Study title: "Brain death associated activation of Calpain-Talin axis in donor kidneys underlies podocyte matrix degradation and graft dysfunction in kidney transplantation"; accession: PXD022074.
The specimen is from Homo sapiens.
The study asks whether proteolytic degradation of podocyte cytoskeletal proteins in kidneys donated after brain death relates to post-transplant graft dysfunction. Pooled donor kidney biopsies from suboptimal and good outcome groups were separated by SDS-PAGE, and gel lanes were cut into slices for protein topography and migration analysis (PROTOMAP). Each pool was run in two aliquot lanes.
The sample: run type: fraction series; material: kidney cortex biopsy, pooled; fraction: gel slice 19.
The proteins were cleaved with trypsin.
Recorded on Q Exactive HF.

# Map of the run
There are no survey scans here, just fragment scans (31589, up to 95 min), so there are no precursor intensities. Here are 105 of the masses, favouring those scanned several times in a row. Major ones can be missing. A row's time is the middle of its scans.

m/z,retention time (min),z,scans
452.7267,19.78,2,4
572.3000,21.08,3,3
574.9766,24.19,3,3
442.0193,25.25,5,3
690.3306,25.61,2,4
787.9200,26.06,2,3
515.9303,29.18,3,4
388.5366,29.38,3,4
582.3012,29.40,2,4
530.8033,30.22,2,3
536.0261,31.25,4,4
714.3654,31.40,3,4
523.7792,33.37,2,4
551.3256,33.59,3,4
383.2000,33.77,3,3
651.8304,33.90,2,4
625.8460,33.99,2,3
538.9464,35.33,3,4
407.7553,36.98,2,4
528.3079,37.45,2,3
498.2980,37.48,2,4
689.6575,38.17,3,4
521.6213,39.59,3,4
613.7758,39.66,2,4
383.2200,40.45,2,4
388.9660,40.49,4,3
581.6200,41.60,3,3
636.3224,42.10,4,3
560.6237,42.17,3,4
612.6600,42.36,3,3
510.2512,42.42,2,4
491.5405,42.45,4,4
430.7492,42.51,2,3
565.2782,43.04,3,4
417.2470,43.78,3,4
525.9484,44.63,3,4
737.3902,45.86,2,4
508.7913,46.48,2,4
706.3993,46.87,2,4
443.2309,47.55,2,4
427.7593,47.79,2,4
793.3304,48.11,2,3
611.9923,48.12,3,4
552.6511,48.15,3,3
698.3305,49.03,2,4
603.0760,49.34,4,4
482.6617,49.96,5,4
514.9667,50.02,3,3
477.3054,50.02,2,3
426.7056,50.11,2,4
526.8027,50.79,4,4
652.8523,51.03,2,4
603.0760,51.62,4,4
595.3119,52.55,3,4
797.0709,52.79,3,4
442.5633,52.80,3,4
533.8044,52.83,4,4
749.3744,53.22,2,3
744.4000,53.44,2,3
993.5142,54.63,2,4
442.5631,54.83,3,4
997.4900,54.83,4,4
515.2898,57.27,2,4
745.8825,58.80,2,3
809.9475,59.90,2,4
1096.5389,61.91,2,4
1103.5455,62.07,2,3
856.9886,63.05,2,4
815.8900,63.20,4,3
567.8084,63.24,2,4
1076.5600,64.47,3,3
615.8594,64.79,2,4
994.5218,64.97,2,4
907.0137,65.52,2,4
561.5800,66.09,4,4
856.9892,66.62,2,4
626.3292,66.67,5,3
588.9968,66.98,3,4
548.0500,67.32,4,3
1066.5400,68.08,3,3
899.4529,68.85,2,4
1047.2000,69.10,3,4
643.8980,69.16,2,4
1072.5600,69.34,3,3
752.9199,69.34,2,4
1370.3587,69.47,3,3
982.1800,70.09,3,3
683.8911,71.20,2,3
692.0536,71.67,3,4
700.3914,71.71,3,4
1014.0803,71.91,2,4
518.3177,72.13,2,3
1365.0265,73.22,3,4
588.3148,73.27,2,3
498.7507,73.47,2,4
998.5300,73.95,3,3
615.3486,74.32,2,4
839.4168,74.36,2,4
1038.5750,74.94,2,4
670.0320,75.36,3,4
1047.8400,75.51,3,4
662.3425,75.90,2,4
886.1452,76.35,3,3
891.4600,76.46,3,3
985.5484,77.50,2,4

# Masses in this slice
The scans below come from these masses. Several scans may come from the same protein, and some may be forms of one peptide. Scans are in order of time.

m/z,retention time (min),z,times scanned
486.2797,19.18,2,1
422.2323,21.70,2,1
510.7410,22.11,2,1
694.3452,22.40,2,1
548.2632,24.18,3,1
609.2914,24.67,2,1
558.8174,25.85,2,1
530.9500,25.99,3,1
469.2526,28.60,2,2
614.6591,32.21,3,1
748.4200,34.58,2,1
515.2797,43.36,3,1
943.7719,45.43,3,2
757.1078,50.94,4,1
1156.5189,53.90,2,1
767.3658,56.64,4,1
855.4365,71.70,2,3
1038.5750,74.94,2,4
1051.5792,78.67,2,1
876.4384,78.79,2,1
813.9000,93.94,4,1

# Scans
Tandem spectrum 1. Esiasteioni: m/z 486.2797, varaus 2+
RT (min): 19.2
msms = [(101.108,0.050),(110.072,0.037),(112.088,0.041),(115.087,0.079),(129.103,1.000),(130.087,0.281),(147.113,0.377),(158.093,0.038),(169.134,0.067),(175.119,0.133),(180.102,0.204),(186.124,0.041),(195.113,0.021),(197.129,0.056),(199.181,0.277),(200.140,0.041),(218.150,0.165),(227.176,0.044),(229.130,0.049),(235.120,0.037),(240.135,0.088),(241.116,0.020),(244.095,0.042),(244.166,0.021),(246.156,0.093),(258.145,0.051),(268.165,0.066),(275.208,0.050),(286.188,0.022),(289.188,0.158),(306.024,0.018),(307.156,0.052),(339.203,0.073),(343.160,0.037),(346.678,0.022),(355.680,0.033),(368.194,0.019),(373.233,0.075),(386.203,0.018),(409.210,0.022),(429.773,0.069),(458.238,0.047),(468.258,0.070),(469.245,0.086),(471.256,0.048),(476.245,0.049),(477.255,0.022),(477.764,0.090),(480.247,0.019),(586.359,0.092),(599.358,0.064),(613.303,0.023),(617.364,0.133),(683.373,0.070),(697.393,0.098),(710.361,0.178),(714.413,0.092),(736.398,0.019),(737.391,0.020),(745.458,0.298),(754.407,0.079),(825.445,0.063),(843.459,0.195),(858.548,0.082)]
Ranking:
1) KEQTPVAAK (0.99)
Source protein: Mitochondrial peptide methionine sulfoxide reductase (MSRA, Q9UJ68)
Peak assignments:
a1: 101.108
y1-H2O: 129.103
y1-NH3: 130.087
y1: 147.113
y2-H2O: 200.140
y2: 218.150
b2-H2O: 240.135
b2-NH3: 241.116
b2: 258.145
PVA internal: 268.165
y3: 289.188
PVAA internal: 339.203
b3-H2O: 368.194
b3: 386.203
b4-H2O: 469.245
precursor-NH3 2+: 477.764
y6: 586.359
b6: 683.373
y7-NH3: 697.393
y7: 714.413
b7-H2O: 736.398
b7-NH3: 737.391
b7: 754.407
b8: 825.445
y8: 843.459

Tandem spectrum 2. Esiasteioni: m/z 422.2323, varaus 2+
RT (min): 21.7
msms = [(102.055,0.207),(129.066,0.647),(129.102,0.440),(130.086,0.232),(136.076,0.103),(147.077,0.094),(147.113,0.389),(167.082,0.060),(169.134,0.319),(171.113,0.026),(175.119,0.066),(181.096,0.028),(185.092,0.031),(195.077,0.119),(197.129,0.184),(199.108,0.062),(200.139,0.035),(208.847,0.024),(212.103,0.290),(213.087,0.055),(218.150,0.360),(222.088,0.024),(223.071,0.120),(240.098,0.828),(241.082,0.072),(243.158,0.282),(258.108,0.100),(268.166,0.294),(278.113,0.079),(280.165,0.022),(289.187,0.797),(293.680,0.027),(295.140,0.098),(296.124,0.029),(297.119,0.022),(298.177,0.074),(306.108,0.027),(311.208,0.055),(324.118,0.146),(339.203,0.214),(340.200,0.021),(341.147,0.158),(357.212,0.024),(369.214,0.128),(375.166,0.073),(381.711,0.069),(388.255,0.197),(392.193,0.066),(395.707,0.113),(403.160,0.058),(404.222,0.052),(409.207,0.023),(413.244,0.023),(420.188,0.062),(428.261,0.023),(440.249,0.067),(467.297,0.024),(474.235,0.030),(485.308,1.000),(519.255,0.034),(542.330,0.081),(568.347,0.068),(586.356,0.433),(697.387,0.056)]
Compared with scan 1, the neutral mass is about 128.09 Da lighter. Recurring here: scan 1's y1, y2, y3 and y6. Shifted by that mass: that scan's b3 to 258.108 (b2 here).
Ranking:
1) EQTPVAAK (0.99)
Source protein: Mitochondrial peptide methionine sulfoxide reductase (MSRA, Q9UJ68)
Peak assignments:
a1: 102.055
y1-H2O: 129.102
y1-NH3: 130.086
y1: 147.113
PV-CO internal: 169.134
VA internal: 171.113
TP-H2O internal: 181.096
PV internal: 197.129
TP internal: 199.108
y2-H2O: 200.139
y2: 218.150
b2-H2O: 240.098
b2-NH3: 241.082
y5 2+: 243.158
b2: 258.108
PVA internal: 268.166
TPV-H2O internal: 280.165
y3: 289.187
y6 2+: 293.680
TPV internal: 298.177
PVAA internal: 339.203
b3-H2O: 341.147
TPVA internal: 369.214
y4: 388.255
y5: 485.308
y6-H2O: 568.347
y6: 586.356
y7-NH3: 697.387

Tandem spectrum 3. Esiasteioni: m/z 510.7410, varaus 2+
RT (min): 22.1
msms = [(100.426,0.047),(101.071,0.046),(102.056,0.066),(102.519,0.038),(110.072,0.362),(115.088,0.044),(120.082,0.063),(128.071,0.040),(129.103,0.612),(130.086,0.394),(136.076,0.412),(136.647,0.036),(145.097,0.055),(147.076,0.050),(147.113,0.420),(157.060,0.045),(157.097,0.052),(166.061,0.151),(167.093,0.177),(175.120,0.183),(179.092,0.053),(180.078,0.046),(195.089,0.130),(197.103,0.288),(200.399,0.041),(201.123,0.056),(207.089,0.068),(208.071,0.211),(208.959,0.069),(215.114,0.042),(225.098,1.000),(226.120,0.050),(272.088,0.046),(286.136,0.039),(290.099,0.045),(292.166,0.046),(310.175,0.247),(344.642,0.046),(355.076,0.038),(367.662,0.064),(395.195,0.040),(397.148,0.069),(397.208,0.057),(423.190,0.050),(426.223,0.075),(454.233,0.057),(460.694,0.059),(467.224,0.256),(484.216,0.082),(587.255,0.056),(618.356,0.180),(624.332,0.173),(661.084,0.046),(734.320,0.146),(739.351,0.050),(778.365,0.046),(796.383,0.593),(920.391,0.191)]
Ranking:
1) SHGDLGGSYK (0.99)
Source protein: Beta-crystallin B3 (CRYBB3, P26998)
Peak assignments:
imm. H: 110.072
y1-H2O: 129.103
y1-NH3: 130.086
imm. Y: 136.076
y1: 147.113
HG-CO internal: 167.093
HG internal: 195.089
a2: 197.103
b2-H2O: 207.089
b2: 225.098
y2-H2O: 292.166
y2: 310.175
b4: 397.148
y3: 397.208
y4: 454.233
y9 2+: 467.224
y6: 624.332
y8: 796.383

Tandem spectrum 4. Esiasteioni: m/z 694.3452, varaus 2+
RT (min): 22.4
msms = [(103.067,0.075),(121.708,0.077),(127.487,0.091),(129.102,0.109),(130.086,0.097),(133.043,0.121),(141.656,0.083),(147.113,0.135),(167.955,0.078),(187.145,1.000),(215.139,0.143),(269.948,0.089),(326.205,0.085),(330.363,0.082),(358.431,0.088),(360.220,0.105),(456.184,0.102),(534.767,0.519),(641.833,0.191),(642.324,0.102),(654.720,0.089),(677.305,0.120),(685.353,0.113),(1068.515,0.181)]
Ranking: none found

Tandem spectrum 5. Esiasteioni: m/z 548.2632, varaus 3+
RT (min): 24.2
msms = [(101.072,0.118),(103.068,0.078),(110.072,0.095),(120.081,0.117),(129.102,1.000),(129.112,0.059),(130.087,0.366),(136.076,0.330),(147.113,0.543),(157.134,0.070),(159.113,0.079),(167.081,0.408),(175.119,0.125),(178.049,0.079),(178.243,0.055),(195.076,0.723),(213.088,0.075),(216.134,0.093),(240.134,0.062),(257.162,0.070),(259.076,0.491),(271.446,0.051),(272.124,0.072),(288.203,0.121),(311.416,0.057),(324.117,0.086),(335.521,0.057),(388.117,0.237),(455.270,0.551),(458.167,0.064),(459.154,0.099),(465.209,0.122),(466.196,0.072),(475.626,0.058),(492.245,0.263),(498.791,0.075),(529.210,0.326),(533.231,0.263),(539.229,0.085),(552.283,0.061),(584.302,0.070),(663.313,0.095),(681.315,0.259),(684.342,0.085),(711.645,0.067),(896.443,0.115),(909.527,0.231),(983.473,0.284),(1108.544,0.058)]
Ranking:
1) QM[+15.9949]EAALSSKENYQK (0.99)
Source protein: Mitochondrial peptide methionine sulfoxide reductase (MSRA, Q9UJ68)
Peak assignments:
a1: 101.072
y1-H2O: 129.102
y1-NH3: 130.087
imm. Y: 136.076
y1: 147.113
SK internal: 216.134
y2-H2O: 257.162
b2-NH3: 259.076
EAA internal: 272.124
b3-NH3: 388.117
b4-H2O: 458.167
b4-NH3: 459.154
y8 2+: 492.245
b5-H2O: 529.210
y4: 552.283
y10 2+: 584.302
y5-H2O: 663.313
y5: 681.315
y12 2+: 684.342
y7: 896.443
y8: 983.473

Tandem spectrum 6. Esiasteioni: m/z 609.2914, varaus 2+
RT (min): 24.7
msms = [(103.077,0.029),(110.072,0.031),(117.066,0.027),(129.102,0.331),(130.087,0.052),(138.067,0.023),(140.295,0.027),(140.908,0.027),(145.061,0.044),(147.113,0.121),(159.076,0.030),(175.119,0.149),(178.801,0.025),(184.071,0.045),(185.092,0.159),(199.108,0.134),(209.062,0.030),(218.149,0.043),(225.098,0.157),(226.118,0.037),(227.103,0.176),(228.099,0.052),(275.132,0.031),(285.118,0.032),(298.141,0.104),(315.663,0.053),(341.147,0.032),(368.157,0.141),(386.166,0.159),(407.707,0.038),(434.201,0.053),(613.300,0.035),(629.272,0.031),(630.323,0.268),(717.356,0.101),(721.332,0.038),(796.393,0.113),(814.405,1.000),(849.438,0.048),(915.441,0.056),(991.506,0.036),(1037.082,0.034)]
Ranking:
1) GSGTTPSPVSGDR (0.99)
Source protein: Glutathione hydrolase 5 proenzyme (GGT5, P36269)
Peak assignments:
a2: 117.066
b2: 145.061
GT internal: 159.076
y1: 175.119
b3-H2O: 184.071
PS internal: 185.092
TP internal: 199.108
b4-H2O: 285.118
y6 2+: 315.663
b5-H2O: 386.166
y8 2+: 407.707
y4: 434.201
y6-NH3: 613.300
y6: 630.323
y7: 717.356
y8-H2O: 796.393
y8: 814.405
y9: 915.441

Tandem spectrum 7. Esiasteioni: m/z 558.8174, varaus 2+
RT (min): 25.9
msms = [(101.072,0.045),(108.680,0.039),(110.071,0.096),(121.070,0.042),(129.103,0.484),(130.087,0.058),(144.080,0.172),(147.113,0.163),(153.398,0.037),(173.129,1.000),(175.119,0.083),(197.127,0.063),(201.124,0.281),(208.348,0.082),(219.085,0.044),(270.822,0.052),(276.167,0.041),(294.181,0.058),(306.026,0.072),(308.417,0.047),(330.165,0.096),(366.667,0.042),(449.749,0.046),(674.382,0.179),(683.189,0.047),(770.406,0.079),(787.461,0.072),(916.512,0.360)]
Ranking:
1) TVEINGEKVK (0.90)
Source protein: Ras-related protein Rab-35 (RAB35, Q15286) (or a close relative)
Peak assignments:
y1-H2O: 129.103
y1-NH3: 130.087
y1: 147.113
a2: 173.129
b2: 201.124
b3: 330.165
y8-H2O 2+: 449.749
y6: 674.382
y7: 787.461
y8: 916.512

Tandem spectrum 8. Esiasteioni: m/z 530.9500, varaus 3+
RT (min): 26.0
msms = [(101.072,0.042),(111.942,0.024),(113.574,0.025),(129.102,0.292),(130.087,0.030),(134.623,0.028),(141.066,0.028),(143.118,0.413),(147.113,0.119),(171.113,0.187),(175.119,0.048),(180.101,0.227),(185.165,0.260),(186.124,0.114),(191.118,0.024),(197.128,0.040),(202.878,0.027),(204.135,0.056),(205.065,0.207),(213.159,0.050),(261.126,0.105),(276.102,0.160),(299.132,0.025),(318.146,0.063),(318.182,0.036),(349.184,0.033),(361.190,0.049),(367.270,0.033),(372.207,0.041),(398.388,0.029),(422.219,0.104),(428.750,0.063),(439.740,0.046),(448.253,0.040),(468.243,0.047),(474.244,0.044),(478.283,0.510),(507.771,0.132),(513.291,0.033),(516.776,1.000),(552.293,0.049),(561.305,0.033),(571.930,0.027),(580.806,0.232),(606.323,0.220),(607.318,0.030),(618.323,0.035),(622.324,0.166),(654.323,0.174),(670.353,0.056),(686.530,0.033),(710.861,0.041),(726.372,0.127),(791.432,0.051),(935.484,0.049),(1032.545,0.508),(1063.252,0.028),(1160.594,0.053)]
Ranking:
1) AVIM[+15.9949]GAPGSGKGTVSSR (0.99)
Source protein: GTP:AMP phosphotransferase AK3, mitochondrial (AK3, Q9UIJ7)
Peak assignments:
a2: 143.118
b2: 171.113
y1: 175.119
VI-CO internal: 185.165
GK internal: 186.124
M[+15.9949]G internal: 205.065
VI internal: 213.159
IM[+15.9949] internal: 261.126
M[+15.9949]GA internal: 276.102
y3: 349.184
y9 2+: 439.740
y4: 448.253
y10 2+: 468.243
y15 3+: 474.244
y11-H2O 2+: 507.771
y11 2+: 516.776
y12 2+: 552.293
y13 2+: 580.806
y6: 606.323
y14-CH4SO 2+: 622.324
y14 2+: 654.323
y15 2+: 710.861
y8: 791.432
y10: 935.484
y11: 1032.545
y13: 1160.594

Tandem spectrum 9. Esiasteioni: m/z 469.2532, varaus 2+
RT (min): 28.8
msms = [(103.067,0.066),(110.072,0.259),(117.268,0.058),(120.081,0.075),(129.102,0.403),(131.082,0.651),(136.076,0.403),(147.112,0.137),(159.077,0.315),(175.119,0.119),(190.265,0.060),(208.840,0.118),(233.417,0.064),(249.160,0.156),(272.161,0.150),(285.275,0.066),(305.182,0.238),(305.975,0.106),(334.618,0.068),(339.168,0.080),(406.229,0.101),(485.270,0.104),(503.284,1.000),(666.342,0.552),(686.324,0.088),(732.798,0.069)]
Ranking:
1) SAIYPTSAK (0.99)
Source protein: Mitochondrial peptide methionine sulfoxide reductase (MSRA, Q9UJ68)
Peak assignments:
y1-H2O: 129.102
a2: 131.082
imm. Y: 136.076
y1: 147.112
b2: 159.077
b3: 272.161
y3: 305.182
y4: 406.229
y5-H2O: 485.270
y5: 503.284
y6: 666.342

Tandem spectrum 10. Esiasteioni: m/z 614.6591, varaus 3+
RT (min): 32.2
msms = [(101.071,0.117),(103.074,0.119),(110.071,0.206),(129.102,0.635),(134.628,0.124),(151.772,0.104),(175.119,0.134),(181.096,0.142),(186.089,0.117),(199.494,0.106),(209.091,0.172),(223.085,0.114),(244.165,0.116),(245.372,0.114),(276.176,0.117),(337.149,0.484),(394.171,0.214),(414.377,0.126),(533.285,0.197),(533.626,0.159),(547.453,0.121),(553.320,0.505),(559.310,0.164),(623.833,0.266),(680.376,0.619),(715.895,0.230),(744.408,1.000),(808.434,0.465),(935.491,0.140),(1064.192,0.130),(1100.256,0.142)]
Ranking:
1) EPQGALERPPVDHGLAR (0.99)
Source protein: 2-oxoadipate dehydrogenase complex component E1 (DHTKD1, Q96HY7)
Peak assignments:
imm. Q: 101.071
imm. H: 110.071
y1: 175.119
b2-H2O: 209.091
b3-H2O: 337.149
b4-H2O: 394.171
y5: 553.320
y10 2+: 559.310
y11 2+: 623.833
y12 2+: 680.376
y13 2+: 715.895
y14 2+: 744.408
y15 2+: 808.434

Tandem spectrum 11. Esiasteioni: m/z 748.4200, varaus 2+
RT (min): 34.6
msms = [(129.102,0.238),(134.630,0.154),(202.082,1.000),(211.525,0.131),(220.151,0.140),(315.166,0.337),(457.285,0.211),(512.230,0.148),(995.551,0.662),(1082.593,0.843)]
Ranking:
1) SNIVSPQEALPGRK (0.90)
Source protein: Mitochondrial peptide methionine sulfoxide reductase (MSRA, Q9UJ68)
Peak assignments:
y1-H2O: 129.102
b2: 202.082
b3: 315.166
y4: 457.285
y9: 995.551
y10: 1082.593

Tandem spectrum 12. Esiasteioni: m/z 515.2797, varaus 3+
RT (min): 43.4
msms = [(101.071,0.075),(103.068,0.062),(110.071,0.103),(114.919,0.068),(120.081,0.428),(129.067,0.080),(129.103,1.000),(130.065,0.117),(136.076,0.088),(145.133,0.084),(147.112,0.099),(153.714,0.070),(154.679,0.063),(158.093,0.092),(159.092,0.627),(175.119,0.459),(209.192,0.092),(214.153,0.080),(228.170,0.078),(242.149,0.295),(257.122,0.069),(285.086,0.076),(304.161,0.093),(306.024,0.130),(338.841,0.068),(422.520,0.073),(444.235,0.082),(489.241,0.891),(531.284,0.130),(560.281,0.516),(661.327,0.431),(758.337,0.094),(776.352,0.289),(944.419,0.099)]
Ranking:
1) VKLQIWDTAGQER (0.90)
2) IKLQVWDTAGQER (0.05)
The evidence is split between these peptides.
Source protein: Ras-related protein Rab-35 (RAB35, Q15286) (or a close relative)
Peak assignments (top candidate):
imm. Q: 101.071
AG internal: 129.067
y1-NH3: 158.093
imm. W: 159.092
y1: 175.119
LQ-CO internal: 214.153
b2: 228.170
LQ internal: 242.149
AGQ internal: 257.122
y2: 304.161
y4: 489.241
y5: 560.281
y6: 661.327
y7-H2O: 758.337
y7: 776.352
y8-H2O: 944.419

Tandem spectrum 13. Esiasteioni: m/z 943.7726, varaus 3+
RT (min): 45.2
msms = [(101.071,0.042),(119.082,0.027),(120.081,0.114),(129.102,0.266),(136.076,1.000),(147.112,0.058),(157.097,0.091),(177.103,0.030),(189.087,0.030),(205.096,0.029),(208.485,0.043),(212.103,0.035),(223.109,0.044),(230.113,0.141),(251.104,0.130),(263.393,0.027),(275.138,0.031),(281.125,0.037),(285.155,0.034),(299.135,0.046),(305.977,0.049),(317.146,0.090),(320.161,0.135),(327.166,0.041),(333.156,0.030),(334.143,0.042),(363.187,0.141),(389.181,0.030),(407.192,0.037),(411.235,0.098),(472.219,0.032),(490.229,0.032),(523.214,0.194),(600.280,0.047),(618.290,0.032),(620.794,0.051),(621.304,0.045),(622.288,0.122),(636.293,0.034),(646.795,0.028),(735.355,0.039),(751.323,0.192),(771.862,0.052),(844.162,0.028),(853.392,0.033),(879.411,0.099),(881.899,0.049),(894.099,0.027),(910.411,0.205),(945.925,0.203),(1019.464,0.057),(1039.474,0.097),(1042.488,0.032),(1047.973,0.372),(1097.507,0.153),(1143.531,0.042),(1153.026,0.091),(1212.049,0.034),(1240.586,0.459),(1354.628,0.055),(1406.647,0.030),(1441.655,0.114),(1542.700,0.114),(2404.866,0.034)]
Ranking:
1) GVYSTQVGFAGGYTSNPTYKEVC[+57.0215]SEK (0.99)
Source protein: Mitochondrial peptide methionine sulfoxide reductase (MSRA, Q9UJ68)
Peak assignments:
imm. Q: 101.071
imm. F: 120.081
a2: 129.102
imm. Y: 136.076
y1: 147.112
b2: 157.097
GF-CO internal: 177.103
ST internal: 189.087
GF internal: 205.096
NP internal: 212.103
YS-CO internal: 223.109
TQ internal: 230.113
YS internal: 251.104
SNP-H2O internal: 281.125
QVG internal: 285.155
SNP internal: 299.135
STQ internal: 317.146
b3: 320.161
GFAG internal: 333.156
y3: 363.187
b4-H2O: 389.181
b4: 407.192
b5-H2O: 490.229
y4: 523.214
b6-H2O: 618.290
y10 2+: 620.794
y5: 622.288
b6: 636.293
b7: 735.355
y6: 751.323
y13 2+: 771.862
y14 2+: 853.392
y7: 879.411
y15 2+: 881.899
y16 2+: 910.411
y17 2+: 945.925
y18 2+: 1019.464
y19-NH3 2+: 1039.474
y8: 1042.488
y19 2+: 1047.973
y20 2+: 1097.507
y9: 1143.531
y21-NH3 2+: 1153.026
y22 2+: 1212.049
y10: 1240.586
y11: 1354.628
y12: 1441.655
y13: 1542.700

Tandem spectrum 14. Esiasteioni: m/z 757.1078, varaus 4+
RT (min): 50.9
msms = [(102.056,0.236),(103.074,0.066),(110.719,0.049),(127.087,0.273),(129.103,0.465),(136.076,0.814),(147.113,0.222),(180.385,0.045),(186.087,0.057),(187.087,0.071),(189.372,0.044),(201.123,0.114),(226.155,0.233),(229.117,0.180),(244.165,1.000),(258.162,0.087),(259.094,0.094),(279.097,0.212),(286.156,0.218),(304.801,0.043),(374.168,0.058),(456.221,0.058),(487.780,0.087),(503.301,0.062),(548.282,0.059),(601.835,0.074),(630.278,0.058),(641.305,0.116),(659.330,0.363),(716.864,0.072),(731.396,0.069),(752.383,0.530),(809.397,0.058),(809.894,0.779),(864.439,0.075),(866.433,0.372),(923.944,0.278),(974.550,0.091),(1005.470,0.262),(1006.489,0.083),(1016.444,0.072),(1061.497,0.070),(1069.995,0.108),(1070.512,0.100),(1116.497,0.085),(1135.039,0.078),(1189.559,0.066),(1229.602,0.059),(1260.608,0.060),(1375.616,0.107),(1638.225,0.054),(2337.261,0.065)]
Ranking:
1) VWTSGQVEEYDLDADDIN[+0.9840]SRVEMKPK (0.98)
Source protein: Aquaporin-1 (AQP1, P29972)
Peak assignments:
imm. E: 102.056
y1-H2O: 129.103
imm. Y: 136.076
y1: 147.113
GQ internal: 186.087
VE-CO internal: 201.123
y2-H2O: 226.155
VE internal: 229.117
y2: 244.165
a2: 258.162
EE internal: 259.094
YD internal: 279.097
b2: 286.156
TSGQ internal: 374.168
b4-H2O: 456.221
y8 2+: 487.780
y4: 503.301
y10 2+: 601.835
b6-H2O: 641.305
y12 2+: 716.864
y13 2+: 752.383
y14 2+: 809.894
y15 2+: 866.433
y16 2+: 923.944
y8: 974.550
y17 2+: 1005.470
y18-NH3 2+: 1061.497
y18 2+: 1069.995

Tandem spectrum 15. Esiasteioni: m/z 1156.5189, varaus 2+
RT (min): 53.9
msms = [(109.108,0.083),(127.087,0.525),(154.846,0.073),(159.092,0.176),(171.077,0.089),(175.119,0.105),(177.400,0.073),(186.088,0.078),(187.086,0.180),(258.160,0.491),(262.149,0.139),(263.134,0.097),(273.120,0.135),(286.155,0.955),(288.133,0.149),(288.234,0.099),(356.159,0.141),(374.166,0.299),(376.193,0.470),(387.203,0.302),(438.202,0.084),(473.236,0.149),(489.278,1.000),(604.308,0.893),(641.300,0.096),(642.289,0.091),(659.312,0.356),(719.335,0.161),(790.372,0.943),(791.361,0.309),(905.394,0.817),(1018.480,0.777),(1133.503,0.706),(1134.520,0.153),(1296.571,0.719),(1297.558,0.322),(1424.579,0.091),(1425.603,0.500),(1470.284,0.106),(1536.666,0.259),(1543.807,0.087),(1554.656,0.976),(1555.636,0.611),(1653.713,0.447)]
Ranking:
1) VWTSGQVEEYDLDADDINSR (0.99)
Source protein: Aquaporin-1 (AQP1, P29972)
Peak assignments:
imm. W: 159.092
y1: 175.119
GQ internal: 186.088
a2: 258.160
y2: 262.149
SGQ internal: 273.120
b2: 286.155
WT internal: 288.133
TSGQ internal: 374.166
y3: 376.193
b3: 387.203
y4: 489.278
y5: 604.308
b6-H2O: 641.300
b6-NH3: 642.289
b6: 659.312
y6: 719.335
y7: 790.372
y8: 905.394
y9: 1018.480
y10: 1133.503
y11: 1296.571
y12: 1425.603
y13-H2O: 1536.666
y13: 1554.656
y14: 1653.713

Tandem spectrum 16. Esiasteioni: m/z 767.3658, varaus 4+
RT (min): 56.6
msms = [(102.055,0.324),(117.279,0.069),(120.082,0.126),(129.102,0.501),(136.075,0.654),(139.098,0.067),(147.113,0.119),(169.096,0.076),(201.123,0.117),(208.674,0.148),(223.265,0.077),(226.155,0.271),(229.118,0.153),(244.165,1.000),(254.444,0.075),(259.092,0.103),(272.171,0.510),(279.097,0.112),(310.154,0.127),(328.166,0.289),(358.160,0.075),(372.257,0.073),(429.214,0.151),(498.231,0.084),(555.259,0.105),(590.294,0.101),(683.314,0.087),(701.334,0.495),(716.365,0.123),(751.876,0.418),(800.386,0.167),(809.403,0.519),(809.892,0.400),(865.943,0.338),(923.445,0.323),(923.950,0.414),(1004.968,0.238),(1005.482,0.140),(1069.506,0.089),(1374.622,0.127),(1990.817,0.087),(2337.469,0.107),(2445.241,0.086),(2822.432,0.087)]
Ranking:
1) [+42.0106]-VWTSGQVEEYDLDADDINSRVEMKPK (0.90)
Source protein: Aquaporin-1 (AQP1, P29972)
Peak assignments:
imm. E: 102.055
y1-H2O: 129.102
imm. Y: 136.075
y1: 147.113
VE-CO internal: 201.123
y2-H2O: 226.155
VE internal: 229.118
y2: 244.165
EE internal: 259.092
YD internal: 279.097
b2-H2O: 310.154
b2: 328.166
VEE internal: 358.160
y3: 372.257
b3: 429.214
b4-H2O: 498.231
b5-H2O: 555.259
b6-H2O: 683.314
b6: 701.334
y12 2+: 716.365
y13 2+: 751.876
b7: 800.386
y14 2+: 809.403
y15 2+: 865.943
y16 2+: 923.445
y16 2+ isotope: 923.950
y17 2+: 1004.968
y18 2+: 1069.506

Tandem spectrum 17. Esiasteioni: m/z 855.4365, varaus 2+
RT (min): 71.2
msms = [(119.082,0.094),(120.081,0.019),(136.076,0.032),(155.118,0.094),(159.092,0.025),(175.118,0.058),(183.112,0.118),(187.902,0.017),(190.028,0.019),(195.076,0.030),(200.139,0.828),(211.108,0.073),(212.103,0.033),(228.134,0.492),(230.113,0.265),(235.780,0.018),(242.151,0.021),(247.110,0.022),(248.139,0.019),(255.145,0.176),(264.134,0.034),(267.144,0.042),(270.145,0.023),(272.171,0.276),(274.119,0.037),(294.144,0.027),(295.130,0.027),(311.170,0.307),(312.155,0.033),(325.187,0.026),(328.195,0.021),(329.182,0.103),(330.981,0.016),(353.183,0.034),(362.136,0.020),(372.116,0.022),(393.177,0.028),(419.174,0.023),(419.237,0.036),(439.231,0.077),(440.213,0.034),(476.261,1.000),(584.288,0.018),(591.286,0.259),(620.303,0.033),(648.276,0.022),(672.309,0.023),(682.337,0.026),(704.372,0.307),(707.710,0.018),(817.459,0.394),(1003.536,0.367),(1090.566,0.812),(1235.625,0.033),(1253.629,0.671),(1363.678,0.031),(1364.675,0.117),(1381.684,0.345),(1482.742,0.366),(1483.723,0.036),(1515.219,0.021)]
Ranking:
1) NLTQYSWLLDGFPR (0.99)
Source protein: GTP:AMP phosphotransferase AK3, mitochondrial (AK3, Q9UIJ7)
Peak assignments:
imm. F: 120.081
imm. Y: 136.076
imm. W: 159.092
y1: 175.118
a2: 200.139
b2-NH3: 211.108
TQ-H2O internal: 212.103
b2: 228.134
TQ internal: 230.113
y2-NH3: 255.145
y2: 272.171
SW internal: 274.119
b3-H2O: 311.170
b3-NH3: 312.155
b3: 329.182
TQY internal: 393.177
y3: 419.237
b4-H2O: 439.231
b4-NH3: 440.213
y4: 476.261
y5: 591.286
b5: 620.303
y11-H2O 2+: 682.337
y6: 704.372
y7: 817.459
y8: 1003.536
y9: 1090.566
y10-H2O: 1235.625
y10: 1253.629
y11-H2O: 1363.678
y11: 1381.684
y12: 1482.742

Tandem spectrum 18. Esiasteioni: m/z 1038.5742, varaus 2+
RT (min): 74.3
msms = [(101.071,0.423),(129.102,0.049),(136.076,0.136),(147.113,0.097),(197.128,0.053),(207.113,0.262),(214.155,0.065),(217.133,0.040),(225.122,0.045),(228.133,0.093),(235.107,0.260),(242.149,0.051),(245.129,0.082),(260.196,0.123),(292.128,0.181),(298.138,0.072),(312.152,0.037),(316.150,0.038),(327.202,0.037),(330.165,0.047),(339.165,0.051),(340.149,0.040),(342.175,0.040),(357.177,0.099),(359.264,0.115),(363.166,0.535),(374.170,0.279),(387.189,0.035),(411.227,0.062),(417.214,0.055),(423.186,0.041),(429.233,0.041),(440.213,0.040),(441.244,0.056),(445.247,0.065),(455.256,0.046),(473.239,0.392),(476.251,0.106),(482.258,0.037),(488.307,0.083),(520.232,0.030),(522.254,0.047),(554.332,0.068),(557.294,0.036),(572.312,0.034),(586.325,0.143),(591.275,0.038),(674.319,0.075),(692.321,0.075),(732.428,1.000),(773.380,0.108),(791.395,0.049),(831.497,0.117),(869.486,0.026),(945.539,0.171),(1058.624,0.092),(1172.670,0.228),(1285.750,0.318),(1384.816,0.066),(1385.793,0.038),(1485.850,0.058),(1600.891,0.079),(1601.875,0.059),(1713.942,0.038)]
Ranking:
1) AYQIDTVINLNVPFEVIK (0.99)
Source protein: GTP:AMP phosphotransferase AK3, mitochondrial (AK3, Q9UIJ7)
Peak assignments:
imm. Q: 101.071
y1-H2O: 129.102
imm. Y: 136.076
y1: 147.113
VP internal: 197.128
a2: 207.113
QI-CO internal: 214.155
PF-CO internal: 217.133
IN internal: 228.133
b2: 235.107
QI internal: 242.149
PF internal: 245.129
y2: 260.196
YQ internal: 292.128
DTV-H2O internal: 298.138
DTV internal: 316.150
VIN internal: 327.202
IDT internal: 330.165
NLN internal: 342.175
QID internal: 357.177
y3: 359.264
b3: 363.166
PFE internal: 374.170
IDTV internal: 429.233
NLNV internal: 441.244
VPFE internal: 473.239
b4: 476.251
y4: 488.307
PFEVI internal: 586.325
b5: 591.275
b6-H2O: 674.319
b6: 692.321
y6: 732.428
b7-H2O: 773.380
b7: 791.395
y7: 831.497
y8: 945.539
y9: 1058.624
y10: 1172.670
y11: 1285.750
y12: 1384.816
y14: 1600.891

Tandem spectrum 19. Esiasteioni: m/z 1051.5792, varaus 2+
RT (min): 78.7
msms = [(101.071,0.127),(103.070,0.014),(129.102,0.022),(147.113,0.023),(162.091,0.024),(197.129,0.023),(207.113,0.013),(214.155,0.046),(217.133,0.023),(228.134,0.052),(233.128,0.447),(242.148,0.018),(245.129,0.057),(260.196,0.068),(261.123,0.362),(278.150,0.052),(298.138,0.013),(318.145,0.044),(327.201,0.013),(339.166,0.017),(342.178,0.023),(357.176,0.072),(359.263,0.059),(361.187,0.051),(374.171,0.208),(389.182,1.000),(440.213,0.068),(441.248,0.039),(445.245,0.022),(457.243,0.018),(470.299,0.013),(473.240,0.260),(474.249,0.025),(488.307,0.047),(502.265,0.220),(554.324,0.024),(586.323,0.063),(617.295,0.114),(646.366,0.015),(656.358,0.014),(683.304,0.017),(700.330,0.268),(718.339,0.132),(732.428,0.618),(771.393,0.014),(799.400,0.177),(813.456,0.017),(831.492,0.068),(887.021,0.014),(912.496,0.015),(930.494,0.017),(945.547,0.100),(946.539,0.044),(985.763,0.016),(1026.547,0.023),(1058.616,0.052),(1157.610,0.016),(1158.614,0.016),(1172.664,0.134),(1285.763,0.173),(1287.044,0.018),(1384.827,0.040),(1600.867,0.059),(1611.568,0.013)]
Against scan 18, the neutral mass is about 26.01 Da heavier. The peaks in common include scan 18's y6, y7, y8, y9, y10, y11, y12 and y14. Moved by the same mass: scan 18's b2 to 261.123, b3 to 389.182, b4 to 502.265, b5 to 617.295, b6 to 718.339.
Ranking:
1) [+26.0157]-AYQIDTVINLNVPFEVIK (0.90)
Source protein: GTP:AMP phosphotransferase AK3, mitochondrial (AK3, Q9UIJ7)
Peak assignments:
imm. Q: 101.071
y1-H2O: 129.102
y1: 147.113
VP internal: 197.129
QI-CO internal: 214.155
PF-CO internal: 217.133
IN internal: 228.134
a2: 233.128
QI internal: 242.148
PF internal: 245.129
y2: 260.196
b2: 261.123
VIN internal: 327.201
NLN internal: 342.178
QID internal: 357.176
y3: 359.263
a3: 361.187
PFE internal: 374.171
b3: 389.182
NLNV internal: 441.248
y4-H2O: 470.299
VPFE internal: 473.240
y4: 488.307
b4: 502.265
PFEVI internal: 586.323
b5: 617.295
b6-H2O: 700.330
b6: 718.339
y6: 732.428
b7-H2O: 799.400
y7: 831.492
b8-H2O: 912.496
b8: 930.494
y8: 945.547
y9: 1058.616
b10: 1157.610
b10 isotope: 1158.614
y10: 1172.664
y11: 1285.763
y12: 1384.827
y14: 1600.867

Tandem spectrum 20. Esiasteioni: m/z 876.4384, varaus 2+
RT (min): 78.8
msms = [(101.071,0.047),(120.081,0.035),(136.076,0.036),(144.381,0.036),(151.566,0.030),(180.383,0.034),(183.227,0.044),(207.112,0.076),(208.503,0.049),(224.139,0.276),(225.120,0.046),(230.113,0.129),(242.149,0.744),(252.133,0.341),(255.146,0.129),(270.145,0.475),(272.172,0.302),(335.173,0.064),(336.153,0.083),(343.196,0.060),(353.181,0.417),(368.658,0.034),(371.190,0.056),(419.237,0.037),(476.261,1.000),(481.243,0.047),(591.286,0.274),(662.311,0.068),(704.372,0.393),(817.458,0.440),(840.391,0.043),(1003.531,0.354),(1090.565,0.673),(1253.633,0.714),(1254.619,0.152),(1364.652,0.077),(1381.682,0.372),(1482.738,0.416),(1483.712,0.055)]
Relative to scan 17, the neutral mass is about 42.00 Da heavier. Shared peaks include that scan's y5, y6, y7, y8, y9, y10, y11 and y12. Moved by the same mass: scan 17's b2 to 270.145, b3 to 371.190, b5 to 662.311.
Ranking:
1) [+42.0106]-NLTQYSWLLDGFPR (0.80)
Source protein: GTP:AMP phosphotransferase AK3, mitochondrial (AK3, Q9UIJ7), if the peptide is right
Peak assignments:
imm. Q: 101.071
imm. F: 120.081
imm. Y: 136.076
TQ internal: 230.113
a2: 242.149
b2-H2O: 252.133
y2-NH3: 255.146
b2: 270.145
y2: 272.172
a3: 343.196
b3-H2O: 353.181
b3: 371.190
y3: 419.237
y4: 476.261
b4-H2O: 481.243
y5: 591.286
b5: 662.311
y6: 704.372
y7: 817.458
y8: 1003.531
y9: 1090.565
y10: 1253.633
y11-NH3: 1364.652
y11: 1381.682
y12: 1482.738

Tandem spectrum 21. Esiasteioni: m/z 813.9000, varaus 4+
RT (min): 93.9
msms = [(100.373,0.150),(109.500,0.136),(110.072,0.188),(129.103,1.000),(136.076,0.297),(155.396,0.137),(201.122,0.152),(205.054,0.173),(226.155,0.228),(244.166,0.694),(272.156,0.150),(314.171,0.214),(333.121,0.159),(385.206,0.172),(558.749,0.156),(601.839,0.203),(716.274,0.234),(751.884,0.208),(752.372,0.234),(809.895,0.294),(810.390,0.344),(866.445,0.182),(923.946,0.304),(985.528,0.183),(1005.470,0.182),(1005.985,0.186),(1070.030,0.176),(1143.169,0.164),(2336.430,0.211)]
Against scan 14, the neutral mass is about 227.17 Da heavier. The peaks in common include that scan's y2, y10 2+, y13 2+, y14 2+, y15 2+, y16 2+ and y17 2+.
Ranking:
1) VKVWTSGQVEEYDLDADDIN[+0.9840]SRVEMKPK (0.75)
Source protein: Aquaporin-1 (AQP1, P29972), if the peptide is right
Peak assignments:
y1-H2O: 129.103
imm. Y: 136.076
y2-H2O: 226.155
y2: 244.166
y10 2+: 601.839
y13 2+: 752.372
y14 2+: 809.895
y14 2+ isotope: 810.390
y15 2+: 866.445
y16 2+: 923.946
b9: 985.528
y17 2+: 1005.470

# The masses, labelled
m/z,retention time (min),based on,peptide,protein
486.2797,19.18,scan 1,KEQTPVAAK,MSRA
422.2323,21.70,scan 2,EQTPVAAK,MSRA
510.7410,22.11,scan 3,SHGDLGGSYK,CRYBB3
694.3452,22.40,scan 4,unassigned,-
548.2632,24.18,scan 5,QM[+15.9949]EAALSSKENYQK,MSRA
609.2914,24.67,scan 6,GSGTTPSPVSGDR,GGT5
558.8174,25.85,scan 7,TVEINGEKVK,RAB35 (or a close relative)
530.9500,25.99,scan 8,AVIM[+15.9949]GAPGSGKGTVSSR,AK3
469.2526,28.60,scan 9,SAIYPTSAK,MSRA
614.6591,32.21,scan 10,EPQGALERPPVDHGLAR,DHTKD1
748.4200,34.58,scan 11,SNIVSPQEALPGRK,MSRA
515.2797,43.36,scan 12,VKLQIWDTAGQER,RAB35 (or a close relative)
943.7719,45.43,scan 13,GVYSTQVGFAGGYTSNPTYKEVC[+57.0215]SEK,MSRA
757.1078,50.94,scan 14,VWTSGQVEEYDLDADDIN[+0.9840]SRVEMKPK,AQP1
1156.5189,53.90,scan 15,VWTSGQVEEYDLDADDINSR,AQP1
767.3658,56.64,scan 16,[+42.0106]-VWTSGQVEEYDLDADDINSRVEMKPK,AQP1
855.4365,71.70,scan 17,NLTQYSWLLDGFPR,AK3
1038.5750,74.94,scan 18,AYQIDTVINLNVPFEVIK,AK3
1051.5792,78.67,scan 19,[+26.0157]-AYQIDTVINLNVPFEVIK,AK3
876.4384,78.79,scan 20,[+42.0106]-NLTQYSWLLDGFPR (uncertain),"AK3, if the peptide is right"
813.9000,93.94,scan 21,VKVWTSGQVEEYDLDADDIN[+0.9840]SRVEMKPK (uncertain),"AQP1, if the peptide is right"

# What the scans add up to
- Scans 1, 2, 5, 9, 11 and 13: 6 peptides of Mitochondrial peptide methionine sulfoxide reductase (MSRA, Q9UJ68). These scans cover residues 28-49, 87-112 and 159-181 of its 235 residues.
- Scans 7 and 12: 2 peptides of Ras-related protein Rab-35 (RAB35, Q15286). These scans cover residues 49-69 of its 201 residues. Each could also come from a close relative.
- Scans 8, 17, 18 and 19: 3 peptides of GTP:AMP phosphotransferase AK3, mitochondrial (AK3, Q9UIJ7). These scans cover residues 10-26, 81-94 and 105-122 of its 227 residues. Scan 20 may belong here too.
- Scans 14, 15 and 16: 2 peptides of Aquaporin-1 (AQP1, P29972). These scans cover residues 244-269 of its 269 residues. Scan 21 may belong here too.